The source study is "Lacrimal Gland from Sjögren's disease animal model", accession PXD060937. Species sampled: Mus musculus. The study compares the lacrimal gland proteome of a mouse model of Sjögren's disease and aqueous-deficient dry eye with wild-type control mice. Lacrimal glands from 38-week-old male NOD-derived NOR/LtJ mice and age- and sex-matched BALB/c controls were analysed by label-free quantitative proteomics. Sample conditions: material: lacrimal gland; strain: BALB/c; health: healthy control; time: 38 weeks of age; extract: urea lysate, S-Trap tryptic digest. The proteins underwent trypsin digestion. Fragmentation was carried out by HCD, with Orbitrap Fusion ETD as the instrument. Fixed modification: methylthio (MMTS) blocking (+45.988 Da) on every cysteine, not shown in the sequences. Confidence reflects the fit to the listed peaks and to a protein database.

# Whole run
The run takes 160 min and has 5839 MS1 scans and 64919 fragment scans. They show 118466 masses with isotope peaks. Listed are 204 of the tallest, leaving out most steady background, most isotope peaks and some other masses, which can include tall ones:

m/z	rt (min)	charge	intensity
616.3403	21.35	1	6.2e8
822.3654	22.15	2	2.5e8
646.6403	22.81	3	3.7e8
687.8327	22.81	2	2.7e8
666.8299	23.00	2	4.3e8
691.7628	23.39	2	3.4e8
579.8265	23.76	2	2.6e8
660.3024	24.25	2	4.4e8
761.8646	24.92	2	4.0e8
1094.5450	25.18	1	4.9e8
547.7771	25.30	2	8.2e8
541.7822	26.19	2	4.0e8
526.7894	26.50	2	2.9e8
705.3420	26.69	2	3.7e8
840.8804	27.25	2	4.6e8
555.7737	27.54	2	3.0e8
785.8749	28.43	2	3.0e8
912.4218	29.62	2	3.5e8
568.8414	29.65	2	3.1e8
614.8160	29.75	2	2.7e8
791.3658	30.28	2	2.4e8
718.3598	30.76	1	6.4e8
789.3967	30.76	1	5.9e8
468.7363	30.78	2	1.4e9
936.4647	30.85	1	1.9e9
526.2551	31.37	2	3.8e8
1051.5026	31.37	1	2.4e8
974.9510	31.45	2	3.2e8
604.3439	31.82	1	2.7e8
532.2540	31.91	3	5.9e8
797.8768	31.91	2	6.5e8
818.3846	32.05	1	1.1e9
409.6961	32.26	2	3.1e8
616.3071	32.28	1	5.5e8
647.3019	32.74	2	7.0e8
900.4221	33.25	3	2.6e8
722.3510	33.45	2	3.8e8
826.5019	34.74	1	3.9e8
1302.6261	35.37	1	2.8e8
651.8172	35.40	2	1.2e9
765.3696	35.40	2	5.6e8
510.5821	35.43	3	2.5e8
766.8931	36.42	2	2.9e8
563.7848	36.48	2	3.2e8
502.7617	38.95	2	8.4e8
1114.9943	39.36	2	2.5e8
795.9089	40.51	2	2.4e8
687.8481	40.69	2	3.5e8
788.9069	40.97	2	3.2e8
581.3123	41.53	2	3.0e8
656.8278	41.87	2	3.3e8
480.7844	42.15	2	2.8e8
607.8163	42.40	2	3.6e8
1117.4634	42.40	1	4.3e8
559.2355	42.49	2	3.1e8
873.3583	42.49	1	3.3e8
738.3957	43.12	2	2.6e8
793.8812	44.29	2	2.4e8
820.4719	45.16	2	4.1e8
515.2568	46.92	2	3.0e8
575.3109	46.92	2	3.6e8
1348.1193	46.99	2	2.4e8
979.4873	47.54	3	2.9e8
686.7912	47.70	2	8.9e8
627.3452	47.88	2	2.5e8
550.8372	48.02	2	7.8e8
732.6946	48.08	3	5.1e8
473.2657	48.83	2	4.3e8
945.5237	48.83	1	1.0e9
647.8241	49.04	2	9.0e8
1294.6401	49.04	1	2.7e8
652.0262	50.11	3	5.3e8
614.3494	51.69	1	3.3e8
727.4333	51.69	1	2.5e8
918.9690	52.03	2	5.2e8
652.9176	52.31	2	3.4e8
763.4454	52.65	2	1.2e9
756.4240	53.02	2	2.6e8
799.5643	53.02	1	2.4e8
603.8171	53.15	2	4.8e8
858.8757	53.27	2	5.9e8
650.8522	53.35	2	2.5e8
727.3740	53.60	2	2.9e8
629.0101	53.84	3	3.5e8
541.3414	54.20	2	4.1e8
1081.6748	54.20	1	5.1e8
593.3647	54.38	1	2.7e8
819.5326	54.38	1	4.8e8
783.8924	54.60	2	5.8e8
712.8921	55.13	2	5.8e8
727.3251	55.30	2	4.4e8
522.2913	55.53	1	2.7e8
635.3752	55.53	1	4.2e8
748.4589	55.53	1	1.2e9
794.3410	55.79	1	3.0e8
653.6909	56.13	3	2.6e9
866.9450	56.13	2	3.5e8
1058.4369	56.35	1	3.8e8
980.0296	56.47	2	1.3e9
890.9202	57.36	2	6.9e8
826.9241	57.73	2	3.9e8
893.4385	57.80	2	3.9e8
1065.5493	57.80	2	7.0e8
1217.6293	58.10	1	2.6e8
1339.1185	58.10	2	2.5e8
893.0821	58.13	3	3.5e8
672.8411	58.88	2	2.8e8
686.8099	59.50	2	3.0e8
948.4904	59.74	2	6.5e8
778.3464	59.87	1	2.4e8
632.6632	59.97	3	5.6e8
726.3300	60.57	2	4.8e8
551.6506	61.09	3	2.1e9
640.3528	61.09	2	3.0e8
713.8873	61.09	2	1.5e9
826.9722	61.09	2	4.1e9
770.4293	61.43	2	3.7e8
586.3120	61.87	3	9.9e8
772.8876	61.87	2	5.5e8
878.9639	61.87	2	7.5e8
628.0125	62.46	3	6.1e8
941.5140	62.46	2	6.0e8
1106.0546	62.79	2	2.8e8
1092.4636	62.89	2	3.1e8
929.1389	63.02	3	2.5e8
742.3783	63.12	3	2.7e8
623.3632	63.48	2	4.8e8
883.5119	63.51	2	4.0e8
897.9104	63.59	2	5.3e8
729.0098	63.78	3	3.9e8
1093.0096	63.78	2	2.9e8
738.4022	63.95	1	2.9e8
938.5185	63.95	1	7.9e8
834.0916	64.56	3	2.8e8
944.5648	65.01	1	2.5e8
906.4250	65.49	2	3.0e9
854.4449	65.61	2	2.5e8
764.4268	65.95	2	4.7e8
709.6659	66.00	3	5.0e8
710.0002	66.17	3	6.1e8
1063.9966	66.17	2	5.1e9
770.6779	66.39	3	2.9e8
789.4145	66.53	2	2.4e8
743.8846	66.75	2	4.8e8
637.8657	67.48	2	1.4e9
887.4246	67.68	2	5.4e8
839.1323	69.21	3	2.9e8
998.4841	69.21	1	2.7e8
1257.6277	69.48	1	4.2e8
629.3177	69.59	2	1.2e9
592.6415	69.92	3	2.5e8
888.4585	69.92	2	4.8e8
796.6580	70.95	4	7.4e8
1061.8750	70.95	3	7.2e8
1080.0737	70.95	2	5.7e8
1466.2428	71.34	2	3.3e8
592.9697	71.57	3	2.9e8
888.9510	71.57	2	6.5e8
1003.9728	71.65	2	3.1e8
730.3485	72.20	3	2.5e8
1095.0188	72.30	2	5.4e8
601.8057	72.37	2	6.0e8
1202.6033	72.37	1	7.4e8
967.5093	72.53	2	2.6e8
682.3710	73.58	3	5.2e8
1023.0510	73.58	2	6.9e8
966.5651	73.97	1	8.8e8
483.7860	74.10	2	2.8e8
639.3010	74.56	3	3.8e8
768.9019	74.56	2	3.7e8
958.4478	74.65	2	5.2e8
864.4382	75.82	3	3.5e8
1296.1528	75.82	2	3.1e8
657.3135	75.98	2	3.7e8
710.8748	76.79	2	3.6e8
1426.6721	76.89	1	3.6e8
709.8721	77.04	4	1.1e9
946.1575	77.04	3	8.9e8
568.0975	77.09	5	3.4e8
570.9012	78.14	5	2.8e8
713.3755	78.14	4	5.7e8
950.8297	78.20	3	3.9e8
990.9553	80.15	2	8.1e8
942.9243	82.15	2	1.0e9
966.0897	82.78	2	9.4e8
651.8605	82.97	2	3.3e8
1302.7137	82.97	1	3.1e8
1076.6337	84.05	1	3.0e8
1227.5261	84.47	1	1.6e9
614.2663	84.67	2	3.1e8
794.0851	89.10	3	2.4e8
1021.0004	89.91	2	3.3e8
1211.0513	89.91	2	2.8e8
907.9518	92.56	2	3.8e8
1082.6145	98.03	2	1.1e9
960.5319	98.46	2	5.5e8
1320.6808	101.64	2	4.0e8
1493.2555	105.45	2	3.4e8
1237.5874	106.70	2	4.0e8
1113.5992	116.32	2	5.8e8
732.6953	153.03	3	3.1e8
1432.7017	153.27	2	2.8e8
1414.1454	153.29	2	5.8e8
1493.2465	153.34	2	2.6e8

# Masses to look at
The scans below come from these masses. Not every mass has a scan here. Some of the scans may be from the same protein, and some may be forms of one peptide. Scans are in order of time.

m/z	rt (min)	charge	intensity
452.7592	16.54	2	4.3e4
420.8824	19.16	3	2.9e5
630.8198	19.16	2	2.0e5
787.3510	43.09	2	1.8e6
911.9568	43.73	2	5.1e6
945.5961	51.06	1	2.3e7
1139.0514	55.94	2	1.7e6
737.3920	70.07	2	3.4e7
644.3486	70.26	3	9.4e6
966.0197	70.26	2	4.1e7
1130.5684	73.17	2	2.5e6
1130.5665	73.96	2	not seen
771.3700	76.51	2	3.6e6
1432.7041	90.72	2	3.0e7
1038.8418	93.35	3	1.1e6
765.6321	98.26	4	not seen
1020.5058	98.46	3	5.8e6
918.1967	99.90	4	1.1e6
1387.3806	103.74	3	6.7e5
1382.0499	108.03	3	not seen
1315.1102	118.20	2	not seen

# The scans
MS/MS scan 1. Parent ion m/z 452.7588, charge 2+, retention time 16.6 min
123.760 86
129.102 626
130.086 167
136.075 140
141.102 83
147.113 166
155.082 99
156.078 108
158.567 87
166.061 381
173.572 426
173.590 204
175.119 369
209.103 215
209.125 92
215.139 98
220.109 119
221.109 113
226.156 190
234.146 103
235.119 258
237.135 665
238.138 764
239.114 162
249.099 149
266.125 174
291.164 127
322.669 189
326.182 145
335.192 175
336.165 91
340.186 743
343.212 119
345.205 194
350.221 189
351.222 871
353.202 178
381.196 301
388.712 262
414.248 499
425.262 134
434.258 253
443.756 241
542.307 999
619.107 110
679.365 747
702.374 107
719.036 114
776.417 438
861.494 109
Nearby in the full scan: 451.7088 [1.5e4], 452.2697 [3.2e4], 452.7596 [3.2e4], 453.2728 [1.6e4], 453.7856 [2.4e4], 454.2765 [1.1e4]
Peak assignments: 175.119 is y1, 343.212 is y3, 414.248 is y4, 542.307 is y5, 679.365 is y6, 340.186 is y6++, 776.417 is y7, 388.712 is y7++, 226.156 is b2, 326.182 is y3-NH3, 345.205 is b3-H2O, 237.135 is b4-H2O++, 443.756 is precursor-H2O++, 235.119 is int(PH), 266.125 is int(HQ)
Best match: KPHQAPAR
Reliability: 99%

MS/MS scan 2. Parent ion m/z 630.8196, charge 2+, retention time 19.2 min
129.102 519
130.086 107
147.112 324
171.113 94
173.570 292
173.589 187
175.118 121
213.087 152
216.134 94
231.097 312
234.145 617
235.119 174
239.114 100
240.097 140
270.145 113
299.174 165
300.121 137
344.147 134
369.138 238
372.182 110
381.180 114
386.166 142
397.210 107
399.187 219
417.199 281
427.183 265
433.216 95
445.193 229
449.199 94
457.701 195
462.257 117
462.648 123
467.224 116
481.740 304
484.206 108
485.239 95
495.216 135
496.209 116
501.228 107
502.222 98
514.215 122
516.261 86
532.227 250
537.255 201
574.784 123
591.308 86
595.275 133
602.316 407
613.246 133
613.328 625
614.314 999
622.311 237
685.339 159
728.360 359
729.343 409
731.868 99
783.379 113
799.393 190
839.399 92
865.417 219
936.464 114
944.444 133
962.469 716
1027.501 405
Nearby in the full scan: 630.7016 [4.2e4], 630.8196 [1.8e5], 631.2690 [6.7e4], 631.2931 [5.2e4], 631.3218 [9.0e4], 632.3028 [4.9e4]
Peak assignments: 147.112 is y1, 234.145 is y2, 462.257 is y4, 591.308 is y5, 728.360 is y6, 865.417 is y7, 433.216 is y7++, 962.469 is y8, 481.740 is y8++, 171.113 is b2, 299.174 is b3, 799.393 is b7, 1027.501 is b9, 129.102 is y1-H2O, 130.086 is y1-NH3, 216.134 is y2-H2O, 944.444 is y8-H2O, 537.255 is y9-NH3++, 516.261 is b5-NH3, 622.311 is precursor-NH3++, 372.182 is int(PHH), 445.193 is int(ELDS)
Best match: LGQPHHELDSK
Reliability: 99%

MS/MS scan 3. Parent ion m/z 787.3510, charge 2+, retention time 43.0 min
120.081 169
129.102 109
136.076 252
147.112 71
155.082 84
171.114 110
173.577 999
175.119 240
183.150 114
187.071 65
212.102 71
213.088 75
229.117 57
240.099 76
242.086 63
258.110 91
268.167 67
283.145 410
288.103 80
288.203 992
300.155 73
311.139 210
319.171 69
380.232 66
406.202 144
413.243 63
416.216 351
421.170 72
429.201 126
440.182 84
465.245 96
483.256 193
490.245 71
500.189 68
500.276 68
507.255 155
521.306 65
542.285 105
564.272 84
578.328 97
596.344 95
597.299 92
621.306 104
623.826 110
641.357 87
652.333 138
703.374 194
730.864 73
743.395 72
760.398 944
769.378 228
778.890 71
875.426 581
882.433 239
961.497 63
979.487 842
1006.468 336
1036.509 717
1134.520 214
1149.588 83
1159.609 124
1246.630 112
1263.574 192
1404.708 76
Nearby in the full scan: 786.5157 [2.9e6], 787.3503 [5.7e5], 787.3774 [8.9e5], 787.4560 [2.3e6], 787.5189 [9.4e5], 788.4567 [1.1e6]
Peak assignments: 175.119 is y1, 319.171 is y3, 406.202 is y4, 507.255 is y5, 703.374 is y7, 760.398 is y8, 875.426 is y9, 1006.468 is y10, 1134.520 is y11, 1263.574 is y12, 311.139 is b2, 440.182 is b3, 429.201 is y9-H2O++, 283.145 is a2, 421.170 is int(YEQ), 120.081 is immonium F, 136.076 is immonium Y
Best match: FYEQMN[Deamidated]GPVTSGSR
Reliability: 99%

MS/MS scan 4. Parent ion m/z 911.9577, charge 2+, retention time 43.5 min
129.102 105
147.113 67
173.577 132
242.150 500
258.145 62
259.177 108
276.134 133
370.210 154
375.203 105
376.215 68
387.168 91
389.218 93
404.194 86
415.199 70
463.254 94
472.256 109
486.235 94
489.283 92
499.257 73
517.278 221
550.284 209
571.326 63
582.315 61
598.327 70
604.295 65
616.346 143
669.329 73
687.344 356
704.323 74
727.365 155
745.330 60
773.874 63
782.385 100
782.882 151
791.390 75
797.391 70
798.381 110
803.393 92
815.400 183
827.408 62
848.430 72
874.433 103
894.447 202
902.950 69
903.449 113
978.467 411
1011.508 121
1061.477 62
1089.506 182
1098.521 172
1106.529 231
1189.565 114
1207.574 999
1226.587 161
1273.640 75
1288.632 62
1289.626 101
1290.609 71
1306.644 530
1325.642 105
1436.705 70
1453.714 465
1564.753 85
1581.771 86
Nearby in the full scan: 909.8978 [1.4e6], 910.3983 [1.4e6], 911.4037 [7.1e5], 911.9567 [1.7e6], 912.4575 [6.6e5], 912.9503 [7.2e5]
Peak assignments: 147.113 is y1, 376.215 is y3, 463.254 is y4, 550.284 is y5, 687.344 is y6, 815.400 is y7, 978.467 is y8, 1106.529 is y9, 1207.574 is y10, 604.295 is y10++, 1306.644 is y11, 1453.714 is y12, 727.365 is y12++, 1581.771 is y13, 791.390 is y13++, 242.150 is b3, 370.210 is b4, 517.278 is b5, 616.346 is b6, 1273.640 is b11, 129.102 is y1-H2O, 258.145 is y2-NH3, 669.329 is y6-H2O, 797.391 is y7-H2O, 798.381 is y7-NH3, 1089.506 is y9-NH3, 1189.565 is y10-H2O, 1288.632 is y11-H2O, 1289.626 is y11-NH3, 1564.753 is y13-NH3, 782.385 is y13-H2O++, 782.882 is y13-NH3++, 489.283 is a5, 902.950 is precursor-H2O++, 903.449 is precursor-NH3++, 276.134 is int(QF), 375.203 is int(QFV), 389.218 is int(IQF)
Best match: GAIQFVTQYQHSSTQK
Reliability: 99%

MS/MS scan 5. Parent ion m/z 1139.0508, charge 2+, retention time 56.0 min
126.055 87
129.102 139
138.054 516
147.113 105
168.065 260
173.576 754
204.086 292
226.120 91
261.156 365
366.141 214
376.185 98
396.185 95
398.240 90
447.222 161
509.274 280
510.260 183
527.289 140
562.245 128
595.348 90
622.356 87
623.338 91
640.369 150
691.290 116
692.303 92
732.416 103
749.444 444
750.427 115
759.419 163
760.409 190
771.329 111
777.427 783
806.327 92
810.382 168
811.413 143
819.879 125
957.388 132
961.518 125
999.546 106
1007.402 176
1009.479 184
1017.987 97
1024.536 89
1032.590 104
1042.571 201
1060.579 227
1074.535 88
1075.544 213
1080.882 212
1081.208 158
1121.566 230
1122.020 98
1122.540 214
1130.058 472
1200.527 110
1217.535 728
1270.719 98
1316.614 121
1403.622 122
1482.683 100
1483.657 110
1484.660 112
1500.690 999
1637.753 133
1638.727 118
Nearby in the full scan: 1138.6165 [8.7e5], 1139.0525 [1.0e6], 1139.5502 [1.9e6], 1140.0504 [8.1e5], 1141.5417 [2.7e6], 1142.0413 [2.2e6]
Peak assignments: 147.113 is y1, 261.156 is y2, 376.185 is y3, 447.222 is y4, 562.245 is y5, 691.290 is y6, 806.327 is y7, 1007.402 is y9, 1217.535 is y11, 1316.614 is y12, 1403.622 is y13, 1500.690 is y14, 1637.753 is y15, 1017.987 is y19++, 1074.535 is y20++, 527.289 is b5, 640.369 is b6, 777.427 is b7, 961.518 is b9, 1060.579 is b10, 1270.719 is b12, 129.102 is y1-H2O, 1482.683 is y14-H2O, 1483.657 is y14-NH3, 810.382 is y15-H2O++, 1009.479 is y19-NH3++, 396.185 is b4-H2O, 509.274 is b5-H2O, 510.260 is b5-NH3, 622.356 is b6-H2O, 623.338 is b6-NH3, 759.419 is b7-H2O, 760.409 is b7-NH3, 1042.571 is b10-H2O, 1032.590 is a10, 1130.058 is precursor-H2O++, 398.240 is int(IGNL), 1484.660 is y14-NH3 iso1
Best match: EIGNLLHPSVPISNDEDADNK
Reliability: 99%

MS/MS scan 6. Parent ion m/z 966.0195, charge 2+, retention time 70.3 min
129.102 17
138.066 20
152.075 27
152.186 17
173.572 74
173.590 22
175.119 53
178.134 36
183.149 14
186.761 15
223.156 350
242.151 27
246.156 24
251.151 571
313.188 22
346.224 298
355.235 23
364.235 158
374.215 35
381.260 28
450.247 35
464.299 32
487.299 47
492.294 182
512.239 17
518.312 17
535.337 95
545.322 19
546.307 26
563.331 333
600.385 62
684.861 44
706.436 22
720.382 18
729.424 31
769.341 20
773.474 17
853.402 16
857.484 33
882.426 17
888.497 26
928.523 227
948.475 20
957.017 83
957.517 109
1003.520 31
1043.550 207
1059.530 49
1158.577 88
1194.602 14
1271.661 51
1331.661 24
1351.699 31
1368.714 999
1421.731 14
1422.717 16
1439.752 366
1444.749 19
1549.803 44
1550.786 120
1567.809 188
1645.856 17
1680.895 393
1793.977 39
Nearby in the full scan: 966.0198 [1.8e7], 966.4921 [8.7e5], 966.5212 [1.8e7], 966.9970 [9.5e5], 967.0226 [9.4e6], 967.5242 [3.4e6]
Peak assignments: 175.119 is y1, 246.156 is y2, 374.215 is y3, 487.299 is y4, 600.385 is y5, 729.424 is y6, 857.484 is y7, 928.523 is y8, 1043.550 is y9, 1158.577 is y10, 1271.661 is y11, 1368.714 is y12, 684.861 is y12++, 1439.752 is y13, 720.382 is y13++, 1567.809 is y14, 1680.895 is y15, 1793.977 is y16, 251.151 is b2, 364.235 is b3, 492.294 is b4, 563.331 is b5, 773.474 is b7, 888.497 is b8, 1003.520 is b9, 1331.661 is b12, 1444.749 is b13, 1351.699 is y12-NH3, 1421.731 is y13-H2O, 1422.717 is y13-NH3, 1549.803 is y14-H2O, 1550.786 is y14-NH3, 346.224 is b3-H2O, 545.322 is b5-H2O, 546.307 is b5-NH3, 223.156 is a2, 464.299 is a4, 535.337 is a5, 957.017 is precursor-H2O++, 957.517 is precursor-NH3++, 242.151 is int(LQ), 313.188 is int(LQA), 355.235 is int(LLQ), 512.239 is int(PLDDA)
Best match: HLLQAPLDDAQEILQAR
Reliability: 99%

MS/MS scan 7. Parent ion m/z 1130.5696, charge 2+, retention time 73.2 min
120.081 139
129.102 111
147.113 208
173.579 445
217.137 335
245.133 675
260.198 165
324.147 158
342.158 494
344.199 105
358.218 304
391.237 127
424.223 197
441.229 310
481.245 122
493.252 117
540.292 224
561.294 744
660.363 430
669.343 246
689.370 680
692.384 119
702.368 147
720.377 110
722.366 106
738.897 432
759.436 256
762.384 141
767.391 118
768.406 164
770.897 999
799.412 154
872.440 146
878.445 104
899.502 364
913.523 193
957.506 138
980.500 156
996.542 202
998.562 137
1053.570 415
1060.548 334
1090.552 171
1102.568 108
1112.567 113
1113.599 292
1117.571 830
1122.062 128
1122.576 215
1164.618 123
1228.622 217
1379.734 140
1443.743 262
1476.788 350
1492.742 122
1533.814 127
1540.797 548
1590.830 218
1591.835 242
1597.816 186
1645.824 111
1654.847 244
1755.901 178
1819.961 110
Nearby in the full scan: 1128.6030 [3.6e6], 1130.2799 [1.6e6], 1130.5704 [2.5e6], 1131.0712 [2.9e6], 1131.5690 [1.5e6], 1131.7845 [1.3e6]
Peak assignments: 147.113 is y1, 260.198 is y2, 561.294 is y5, 660.363 is y6, 759.436 is y7, 1060.548 is y10, 1117.571 is y11, 1443.743 is y14, 722.366 is y14++, 1540.797 is y15, 770.897 is y15++, 1597.816 is y16, 799.412 is y16++, 1654.847 is y17, 1755.901 is y18, 878.445 is y18++, 245.133 is b2, 358.218 is b3, 720.377 is b7, 129.102 is y1-H2O, 872.440 is y8-H2O, 1228.622 is y12-NH3, 762.384 is y15-NH3++, 702.368 is b7-H2O, 217.137 is a2, 692.384 is a7, 1122.062 is precursor-NH3++, 424.223 is int(PPTQ), 481.245 is int(PPTQG), 493.252 is int(MLFT), 120.081 is immonium F
Best match: IMLFTGGPPTQGP[Oxidation]GMVVGDELK
Reliability: 65%
Alternatives: IMLFTGGPPTQGPGM[Oxidation]VVGDELK [5%]
Same sequence; the site is what is uncertain.

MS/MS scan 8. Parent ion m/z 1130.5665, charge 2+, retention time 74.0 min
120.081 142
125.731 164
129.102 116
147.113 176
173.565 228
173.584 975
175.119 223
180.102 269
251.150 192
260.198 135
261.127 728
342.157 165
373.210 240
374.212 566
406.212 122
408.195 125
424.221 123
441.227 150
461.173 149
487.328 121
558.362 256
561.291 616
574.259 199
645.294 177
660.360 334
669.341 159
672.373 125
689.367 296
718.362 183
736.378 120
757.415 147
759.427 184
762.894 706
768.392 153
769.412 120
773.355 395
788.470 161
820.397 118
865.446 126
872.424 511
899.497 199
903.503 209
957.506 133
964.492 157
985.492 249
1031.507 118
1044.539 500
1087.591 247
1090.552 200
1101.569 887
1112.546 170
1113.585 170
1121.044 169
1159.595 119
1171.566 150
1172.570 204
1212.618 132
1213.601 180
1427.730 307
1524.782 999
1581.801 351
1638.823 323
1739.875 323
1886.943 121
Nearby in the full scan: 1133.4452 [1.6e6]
Peak assignments: 147.113 is y1, 260.198 is y2, 561.291 is y5, 660.360 is y6, 759.427 is y7, 1044.539 is y10, 1101.569 is y11, 1427.730 is y14, 1524.782 is y15, 762.894 is y15++, 1581.801 is y16, 1638.823 is y17, 1739.875 is y18, 1886.943 is y19, 261.127 is b2, 374.212 is b3, 736.378 is b7, 1159.595 is b11, 129.102 is y1-H2O, 672.373 is b7-CH4SO, 718.362 is b7-H2O, 408.195 is int(M[Oxidation]LF), 424.221 is int(PPTQ), 120.081 is immonium F
Best match: IM[Oxidation]LFTGGPPTQGPGMVVGDELK
Reliability: 99%

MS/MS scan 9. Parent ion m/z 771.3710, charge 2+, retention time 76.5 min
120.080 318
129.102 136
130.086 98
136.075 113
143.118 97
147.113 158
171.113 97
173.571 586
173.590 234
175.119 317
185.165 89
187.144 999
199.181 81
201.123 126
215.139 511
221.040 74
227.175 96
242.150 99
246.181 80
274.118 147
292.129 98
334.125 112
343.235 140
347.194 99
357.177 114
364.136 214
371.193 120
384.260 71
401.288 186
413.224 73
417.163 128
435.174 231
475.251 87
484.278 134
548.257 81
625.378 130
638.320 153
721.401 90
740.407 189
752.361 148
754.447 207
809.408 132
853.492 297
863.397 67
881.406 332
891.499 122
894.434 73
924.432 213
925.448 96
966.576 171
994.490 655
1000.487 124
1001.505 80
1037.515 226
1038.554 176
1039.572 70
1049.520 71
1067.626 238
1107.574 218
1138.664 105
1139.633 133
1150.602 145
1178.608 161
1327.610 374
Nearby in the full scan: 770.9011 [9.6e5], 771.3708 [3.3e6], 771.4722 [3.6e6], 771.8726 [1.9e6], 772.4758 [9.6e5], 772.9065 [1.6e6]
Peak assignments: 147.113 is y1, 347.194 is y3, 475.251 is y4, 638.320 is y5, 752.361 is y6, 881.406 is y7, 994.490 is y8, 1107.574 is y9, 1178.608 is y10, 1327.610 is y11, 215.139 is b2, 364.136 is b3, 435.174 is b4, 548.257 is b5, 129.102 is y1-H2O, 130.086 is y1-NH3, 863.397 is y7-H2O, 417.163 is b4-H2O, 187.144 is a2, 199.181 is int(IL-CO), 221.040 is int(CA), 227.175 is int(IL), 292.129 is int(YQ), 334.125 is int(ICA), 357.177 is int(LEN), 136.075 is immonium Y
Best match: TICAILENYQAEK
Reliability: 99%

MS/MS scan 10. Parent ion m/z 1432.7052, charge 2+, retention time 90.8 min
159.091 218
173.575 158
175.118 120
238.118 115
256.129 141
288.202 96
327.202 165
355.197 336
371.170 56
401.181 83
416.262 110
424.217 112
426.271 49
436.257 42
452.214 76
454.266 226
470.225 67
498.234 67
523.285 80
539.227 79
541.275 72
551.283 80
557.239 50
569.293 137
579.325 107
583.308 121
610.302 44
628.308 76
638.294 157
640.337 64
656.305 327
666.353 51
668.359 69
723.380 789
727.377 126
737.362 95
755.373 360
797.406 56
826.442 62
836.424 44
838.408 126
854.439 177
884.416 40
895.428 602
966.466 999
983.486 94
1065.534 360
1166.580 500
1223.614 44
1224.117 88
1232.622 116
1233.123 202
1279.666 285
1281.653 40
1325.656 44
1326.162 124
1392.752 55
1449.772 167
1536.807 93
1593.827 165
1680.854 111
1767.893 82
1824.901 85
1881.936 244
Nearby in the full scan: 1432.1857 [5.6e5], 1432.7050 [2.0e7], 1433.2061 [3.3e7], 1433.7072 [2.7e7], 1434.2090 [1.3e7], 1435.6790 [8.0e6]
Peak assignments: no ion series assigned
Best match: no peptide assigned

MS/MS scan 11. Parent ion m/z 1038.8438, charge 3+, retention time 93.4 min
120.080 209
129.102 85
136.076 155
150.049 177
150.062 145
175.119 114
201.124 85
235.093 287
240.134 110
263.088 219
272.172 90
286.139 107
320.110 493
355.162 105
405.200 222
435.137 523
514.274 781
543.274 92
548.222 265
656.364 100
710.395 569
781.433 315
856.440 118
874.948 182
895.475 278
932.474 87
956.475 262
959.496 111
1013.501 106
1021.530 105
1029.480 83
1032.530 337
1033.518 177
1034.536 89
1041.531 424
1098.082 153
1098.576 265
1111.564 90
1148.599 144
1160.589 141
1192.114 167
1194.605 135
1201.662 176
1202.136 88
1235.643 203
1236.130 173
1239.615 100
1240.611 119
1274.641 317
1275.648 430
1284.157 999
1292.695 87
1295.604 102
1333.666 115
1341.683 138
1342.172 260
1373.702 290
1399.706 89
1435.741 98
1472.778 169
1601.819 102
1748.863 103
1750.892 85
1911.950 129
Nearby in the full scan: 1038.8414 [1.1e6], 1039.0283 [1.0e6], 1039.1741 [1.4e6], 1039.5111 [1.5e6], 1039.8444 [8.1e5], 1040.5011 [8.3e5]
Peak assignments: 175.119 is y1, 514.274 is y5, 710.395 is y7, 781.433 is y8, 895.475 is y9, 1032.530 is y10, 1160.589 is y11, 1274.641 is y12, 1373.702 is y13, 1472.778 is y14, 1601.819 is y15, 874.948 is y16++, 1911.950 is y17, 956.475 is y17++, 1041.531 is y19++, 1098.082 is y20++, 1148.599 is y21++, 1192.114 is y22++, 1235.643 is y23++, 1284.157 is y24++, 1341.683 is y25++, 932.474 is y26+++, 263.088 is b2, 320.110 is b3, 548.222 is b5, 1275.648 is y24-NH3++, 235.093 is a2, 286.139 is int(GLD), 435.137 is int(CGLD), 120.080 is immonium F, 136.076 is immonium Y, 1098.576 is y20++ iso1
Best match: ICGLDPSSTLGIYFEVVNQHNAPVPQGGR
Reliability: 99%

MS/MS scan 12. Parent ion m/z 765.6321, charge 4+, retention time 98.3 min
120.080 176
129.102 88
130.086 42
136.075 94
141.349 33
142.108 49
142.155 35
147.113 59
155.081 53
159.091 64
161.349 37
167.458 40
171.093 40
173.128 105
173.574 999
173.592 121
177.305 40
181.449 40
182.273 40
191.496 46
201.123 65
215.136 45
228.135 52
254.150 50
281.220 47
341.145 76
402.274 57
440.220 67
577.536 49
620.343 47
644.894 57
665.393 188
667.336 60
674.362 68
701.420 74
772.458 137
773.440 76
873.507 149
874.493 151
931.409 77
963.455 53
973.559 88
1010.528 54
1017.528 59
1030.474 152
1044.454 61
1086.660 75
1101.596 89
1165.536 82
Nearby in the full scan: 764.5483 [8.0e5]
Peak assignments: 147.113 is y1, 402.274 is y4, 701.420 is y7, 772.458 is y8, 873.507 is y9, 931.409 is b9, 1030.474 is b10, 129.102 is y1-H2O, 130.086 is y1-NH3, 228.135 is int(AVG), 341.145 is int(PEN), 120.080 is immonium F
Best match: KEAVGDDESVPENVLNFDDLTADALAALK
Reliability: 90%

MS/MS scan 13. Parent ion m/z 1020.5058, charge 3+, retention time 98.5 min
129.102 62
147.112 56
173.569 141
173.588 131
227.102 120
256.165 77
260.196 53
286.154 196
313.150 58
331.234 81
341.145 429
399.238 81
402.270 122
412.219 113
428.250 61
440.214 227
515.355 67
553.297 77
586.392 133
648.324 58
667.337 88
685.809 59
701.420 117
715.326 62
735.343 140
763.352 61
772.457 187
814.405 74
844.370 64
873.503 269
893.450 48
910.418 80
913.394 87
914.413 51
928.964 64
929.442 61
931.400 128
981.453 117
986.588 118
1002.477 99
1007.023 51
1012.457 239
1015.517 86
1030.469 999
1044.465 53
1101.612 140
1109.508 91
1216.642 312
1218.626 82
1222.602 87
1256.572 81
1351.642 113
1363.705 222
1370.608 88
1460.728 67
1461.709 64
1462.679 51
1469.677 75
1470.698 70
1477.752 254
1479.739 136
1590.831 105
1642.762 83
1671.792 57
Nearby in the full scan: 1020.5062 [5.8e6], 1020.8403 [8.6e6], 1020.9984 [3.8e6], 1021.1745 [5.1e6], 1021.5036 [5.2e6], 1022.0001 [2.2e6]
Same neutral mass as scan 12, in a different charge state and at about the same time. The peaks in common include scan 12's b9, b10, y1, y4, y7, y8 and y9.
Peak assignments: 147.112 is y1, 260.196 is y2, 331.234 is y3, 402.270 is y4, 515.355 is y5, 586.392 is y6, 701.420 is y7, 772.457 is y8, 873.503 is y9, 986.588 is y10, 1101.612 is y11, 1216.642 is y12, 1363.705 is y13, 1477.752 is y14, 1590.831 is y15, 1015.517 is y19++, 428.250 is b4, 715.326 is b7, 844.370 is b8, 931.400 is b9, 1030.469 is b10, 1256.572 is b12, 1370.608 is b13, 685.809 is b13++, 1469.677 is b14, 735.343 is b14++, 129.102 is y1-H2O, 1460.728 is y14-NH3, 913.394 is b9-H2O, 1012.457 is b10-H2O, 1109.508 is b11-H2O, 1002.477 is a10, 227.102 is int(PE), 256.165 is int(ALA), 341.145 is int(PEN), 440.214 is int(VPEN), 553.297 is int(PENVL), 667.337 is int(PENVLN)
Best match: KEAVGDDESVPENVLNFDDLTADALAALK
Reliability: 99%
Apparently also in the isolation window: VWLYQELQAFDATAEEK (2+), giving 286.154 is b2, 399.238 is b3, 648.324 is y6, 763.352 is y7, 910.418 is y8, 981.453 is y9, 1222.602 is y11, 1351.642 is y12, 1642.762 is y14

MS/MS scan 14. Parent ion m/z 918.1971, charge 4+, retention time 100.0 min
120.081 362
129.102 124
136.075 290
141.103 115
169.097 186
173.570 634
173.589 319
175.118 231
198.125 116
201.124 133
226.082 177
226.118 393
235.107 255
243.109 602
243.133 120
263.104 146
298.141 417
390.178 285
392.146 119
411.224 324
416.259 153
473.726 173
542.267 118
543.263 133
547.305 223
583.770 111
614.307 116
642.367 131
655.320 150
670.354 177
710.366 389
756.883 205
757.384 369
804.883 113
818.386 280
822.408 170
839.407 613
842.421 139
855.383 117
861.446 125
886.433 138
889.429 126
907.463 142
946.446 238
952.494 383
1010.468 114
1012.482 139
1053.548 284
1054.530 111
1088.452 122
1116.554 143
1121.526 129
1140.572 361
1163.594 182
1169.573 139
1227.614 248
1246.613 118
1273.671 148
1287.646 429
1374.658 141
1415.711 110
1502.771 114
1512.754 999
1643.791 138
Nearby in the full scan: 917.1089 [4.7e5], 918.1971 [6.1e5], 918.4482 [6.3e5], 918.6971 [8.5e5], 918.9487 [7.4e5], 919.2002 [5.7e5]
Peak assignments: 175.118 is y1, 416.259 is y3, 547.305 is y4, 710.366 is y5, 839.407 is y6, 952.494 is y7, 1053.548 is y8, 1140.572 is y9, 1287.646 is y10, 1415.711 is y11, 1512.754 is y12, 756.883 is y12++, 1643.791 is y13, 822.408 is y13++, 243.109 is b2, 390.178 is b3, 655.320 is b6, 818.386 is b7, 889.429 is b8, 946.446 is b9, 1374.658 is b13, 226.082 is b2-NH3, 141.103 is int(PA-CO), 169.097 is int(PA), 198.125 is int(QP-CO), 201.124 is int(IS), 226.118 is int(QP), 235.107 is int(AY), 243.133 is int(EL), 298.141 is int(PAE), 411.224 is int(PAEL), 542.267 is int(PAELM), 120.081 is immonium F, 136.075 is immonium Y, 757.384 is y12++ iso1
Best match: NQFPPAYAGISEVNQPAELMPQFSTIEYMIQR
Reliability: 99%

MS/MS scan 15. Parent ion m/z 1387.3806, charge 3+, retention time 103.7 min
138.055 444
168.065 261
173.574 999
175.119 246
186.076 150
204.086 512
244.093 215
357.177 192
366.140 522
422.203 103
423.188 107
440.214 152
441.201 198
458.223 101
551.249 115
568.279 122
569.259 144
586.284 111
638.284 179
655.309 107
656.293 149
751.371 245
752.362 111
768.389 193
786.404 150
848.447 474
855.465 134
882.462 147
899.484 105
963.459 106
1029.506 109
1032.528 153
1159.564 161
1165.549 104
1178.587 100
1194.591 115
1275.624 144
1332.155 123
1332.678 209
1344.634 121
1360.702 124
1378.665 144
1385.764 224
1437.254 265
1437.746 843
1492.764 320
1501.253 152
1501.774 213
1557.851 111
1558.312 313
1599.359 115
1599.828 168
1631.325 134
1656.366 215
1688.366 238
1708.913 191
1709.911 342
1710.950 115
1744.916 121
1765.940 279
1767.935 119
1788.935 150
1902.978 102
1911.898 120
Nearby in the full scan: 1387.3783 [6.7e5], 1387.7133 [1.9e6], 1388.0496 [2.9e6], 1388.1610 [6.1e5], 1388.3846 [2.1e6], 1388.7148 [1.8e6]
Peak assignments: 175.119 is y1, 848.447 is y8, 963.459 is y9, 1385.764 is y13, 1708.913 is y16, 1765.940 is y17, 1902.978 is y18, 1275.624 is y23++, 1332.155 is y24++, 1437.254 is y26++, 1501.253 is y27++, 1631.325 is y29++, 244.093 is b2, 357.177 is b3, 458.223 is b4, 586.284 is b5, 786.404 is b7, 899.484 is b8, 1599.359 is b28++, 1492.764 is y27-NH3++, 440.214 is b4-H2O, 441.201 is b4-NH3, 568.279 is b5-H2O, 569.259 is b5-NH3, 655.309 is b6-H2O, 656.293 is b6-NH3, 768.389 is b7-H2O, 882.462 is b8-NH3, 1029.506 is b9-NH3, 1437.746 is y26++ iso1, 1709.911 is y16 iso1
Best match: QDLTQSLIM[Oxidation]IQPILYSYSFHGPPEPVLLDSSSILADR
Reliability: 90%

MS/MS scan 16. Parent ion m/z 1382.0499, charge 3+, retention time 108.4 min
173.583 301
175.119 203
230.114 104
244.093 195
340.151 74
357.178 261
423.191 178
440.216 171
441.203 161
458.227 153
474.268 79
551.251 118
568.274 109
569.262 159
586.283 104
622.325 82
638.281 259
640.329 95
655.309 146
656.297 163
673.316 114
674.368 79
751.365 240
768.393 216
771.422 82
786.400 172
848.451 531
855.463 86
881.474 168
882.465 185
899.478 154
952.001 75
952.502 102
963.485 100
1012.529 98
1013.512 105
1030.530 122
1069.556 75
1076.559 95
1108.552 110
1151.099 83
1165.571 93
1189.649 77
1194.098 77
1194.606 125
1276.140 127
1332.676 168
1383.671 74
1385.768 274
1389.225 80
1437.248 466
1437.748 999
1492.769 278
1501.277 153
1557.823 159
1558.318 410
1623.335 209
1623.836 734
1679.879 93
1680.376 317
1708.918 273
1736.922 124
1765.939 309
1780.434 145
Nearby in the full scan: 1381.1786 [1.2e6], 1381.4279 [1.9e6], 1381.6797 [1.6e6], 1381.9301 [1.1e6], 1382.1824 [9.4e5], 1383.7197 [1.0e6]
Against scan 15, the neutral mass is about 15.99 Da lighter. Recurring here: that scan's b8, y1, y8, y13, y16, y17, y26++ and y27++. Shifted by that mass, divided by the ion's charge: that scan's y29++ to 1623.335.
Peak assignments: 175.119 is y1, 474.268 is y4, 848.451 is y8, 963.485 is y9, 1076.559 is y10, 1189.649 is y11, 1385.768 is y13, 1708.918 is y16, 1765.939 is y17, 952.001 is y18++, 1194.098 is y22++, 1437.248 is y26++, 1501.277 is y27++, 1557.823 is y28++, 1623.335 is y29++, 1679.879 is y30++, 244.093 is b2, 357.178 is b3, 458.227 is b4, 586.283 is b5, 673.316 is b6, 786.400 is b7, 899.478 is b8, 1030.530 is b9, 1492.769 is y27-NH3++, 340.151 is b3-NH3, 440.216 is b4-H2O, 441.203 is b4-NH3, 568.274 is b5-H2O, 569.262 is b5-NH3, 655.309 is b6-H2O, 656.297 is b6-NH3, 768.393 is b7-H2O, 881.474 is b8-H2O, 882.465 is b8-NH3, 1012.529 is b9-H2O, 1013.512 is b9-NH3, 230.114 is int(TQ), 952.502 is y18++ iso1, 1194.606 is y22++ iso1, 1437.748 is y26++ iso1, 1558.318 is y28++ iso1, 1623.836 is y29++ iso1, 1680.376 is y30++ iso1
Best match: QDLTQSLIMIQPILYSYSFHGPPEPVLLDSSSILADR
Reliability: 99%

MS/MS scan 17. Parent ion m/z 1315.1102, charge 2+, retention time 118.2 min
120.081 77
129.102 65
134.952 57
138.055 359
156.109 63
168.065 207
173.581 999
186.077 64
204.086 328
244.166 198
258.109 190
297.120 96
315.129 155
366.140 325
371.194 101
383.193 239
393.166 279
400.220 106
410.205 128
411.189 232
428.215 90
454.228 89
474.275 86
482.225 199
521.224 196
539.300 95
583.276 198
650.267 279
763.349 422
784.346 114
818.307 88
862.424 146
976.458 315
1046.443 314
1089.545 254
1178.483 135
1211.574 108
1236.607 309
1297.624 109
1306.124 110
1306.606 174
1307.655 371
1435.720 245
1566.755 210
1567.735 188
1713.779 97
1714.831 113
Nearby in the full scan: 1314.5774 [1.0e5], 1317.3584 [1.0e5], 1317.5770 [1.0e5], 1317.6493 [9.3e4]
Peak assignments: 244.166 is y2, 393.166 is y3, 521.224 is y4, 650.267 is y5, 763.349 is y6, 862.424 is y7, 976.458 is y8, 1089.545 is y9, 1236.607 is y10, 1307.655 is y11, 1435.720 is y12, 1566.755 is y13, 258.109 is b2, 315.129 is b3, 428.215 is b4, 129.102 is y1-H2O, 297.120 is b3-H2O, 410.205 is b4-H2O, 411.189 is b4-NH3, 482.225 is b5-NH3, 583.276 is b6-NH3, 784.346 is b8-H2O, 1046.443 is b10-NH3, 400.220 is a4, 1306.124 is precursor-H2O++, 1306.606 is precursor-NH3++, 371.194 is int(LEQ), 474.275 is int(FLNV), 120.081 is immonium F
Best match: QEGIATSDNFMQAFLNVLEQCPK
Reliability: 99%

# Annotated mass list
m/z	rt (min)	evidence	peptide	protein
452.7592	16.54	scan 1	KPHQAPAR	Eif3h
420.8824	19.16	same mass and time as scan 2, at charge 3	LGQPHHELDSK	Msi2
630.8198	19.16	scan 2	LGQPHHELDSK	Msi2
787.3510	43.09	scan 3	FYEQMN[Deamidated]GPVTSGSR	Eef1d
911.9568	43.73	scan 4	GAIQFVTQYQHSSTQK	Sec23b
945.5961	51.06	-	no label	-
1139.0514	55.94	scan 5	EIGNLLHPSVPISNDEDADNK	Sars1
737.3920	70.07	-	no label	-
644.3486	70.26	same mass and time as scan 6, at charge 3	HLLQAPLDDAQEILQAR	Sec23b
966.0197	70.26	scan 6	HLLQAPLDDAQEILQAR	Sec23b
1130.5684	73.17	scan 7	IMLFTGGPPTQGP[Oxidation]GMVVGDELK (uncertain)	Sec23b, if the peptide is right
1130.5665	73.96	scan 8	IM[Oxidation]LFTGGPPTQGPGMVVGDELK	Sec23b
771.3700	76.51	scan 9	TICAILENYQAEK	Sars1
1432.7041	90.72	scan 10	no label	-
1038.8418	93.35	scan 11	ICGLDPSSTLGIYFEVVNQHNAPVPQGGR	Sec23b
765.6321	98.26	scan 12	KEAVGDDESVPENVLNFDDLTADALAALK	Sars1
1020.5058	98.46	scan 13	KEAVGDDESVPENVLNFDDLTADALAALK	Sars1
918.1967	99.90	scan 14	NQFPPAYAGISEVNQPAELMPQFSTIEYMIQR	Sec23b
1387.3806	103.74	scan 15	QDLTQSLIM[Oxidation]IQPILYSYSFHGPPEPVLLDSSSILADR	Sec23b
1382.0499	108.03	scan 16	QDLTQSLIMIQPILYSYSFHGPPEPVLLDSSSILADR	Sec23b
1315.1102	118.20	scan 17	QEGIATSDNFMQAFLNVLEQCPK	Eif4g2

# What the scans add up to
- Scans 4, 6, 8, 11, 14, 15 and 16: 6 peptides of Protein transport protein Sec23B (Sec23b, Q9D662). These scans cover residues 92-123, 288-309, 450-494, 612-648 and 685-701 of its 767 residues. Scan 7 may belong here too.
- Scans 5, 9, 12 and 13: 3 peptides of Serine--tRNA ligase, cytoplasmic (Sars1, P26638). These scans cover residues 71-99, 134-154 and 436-448 of its 512 residues.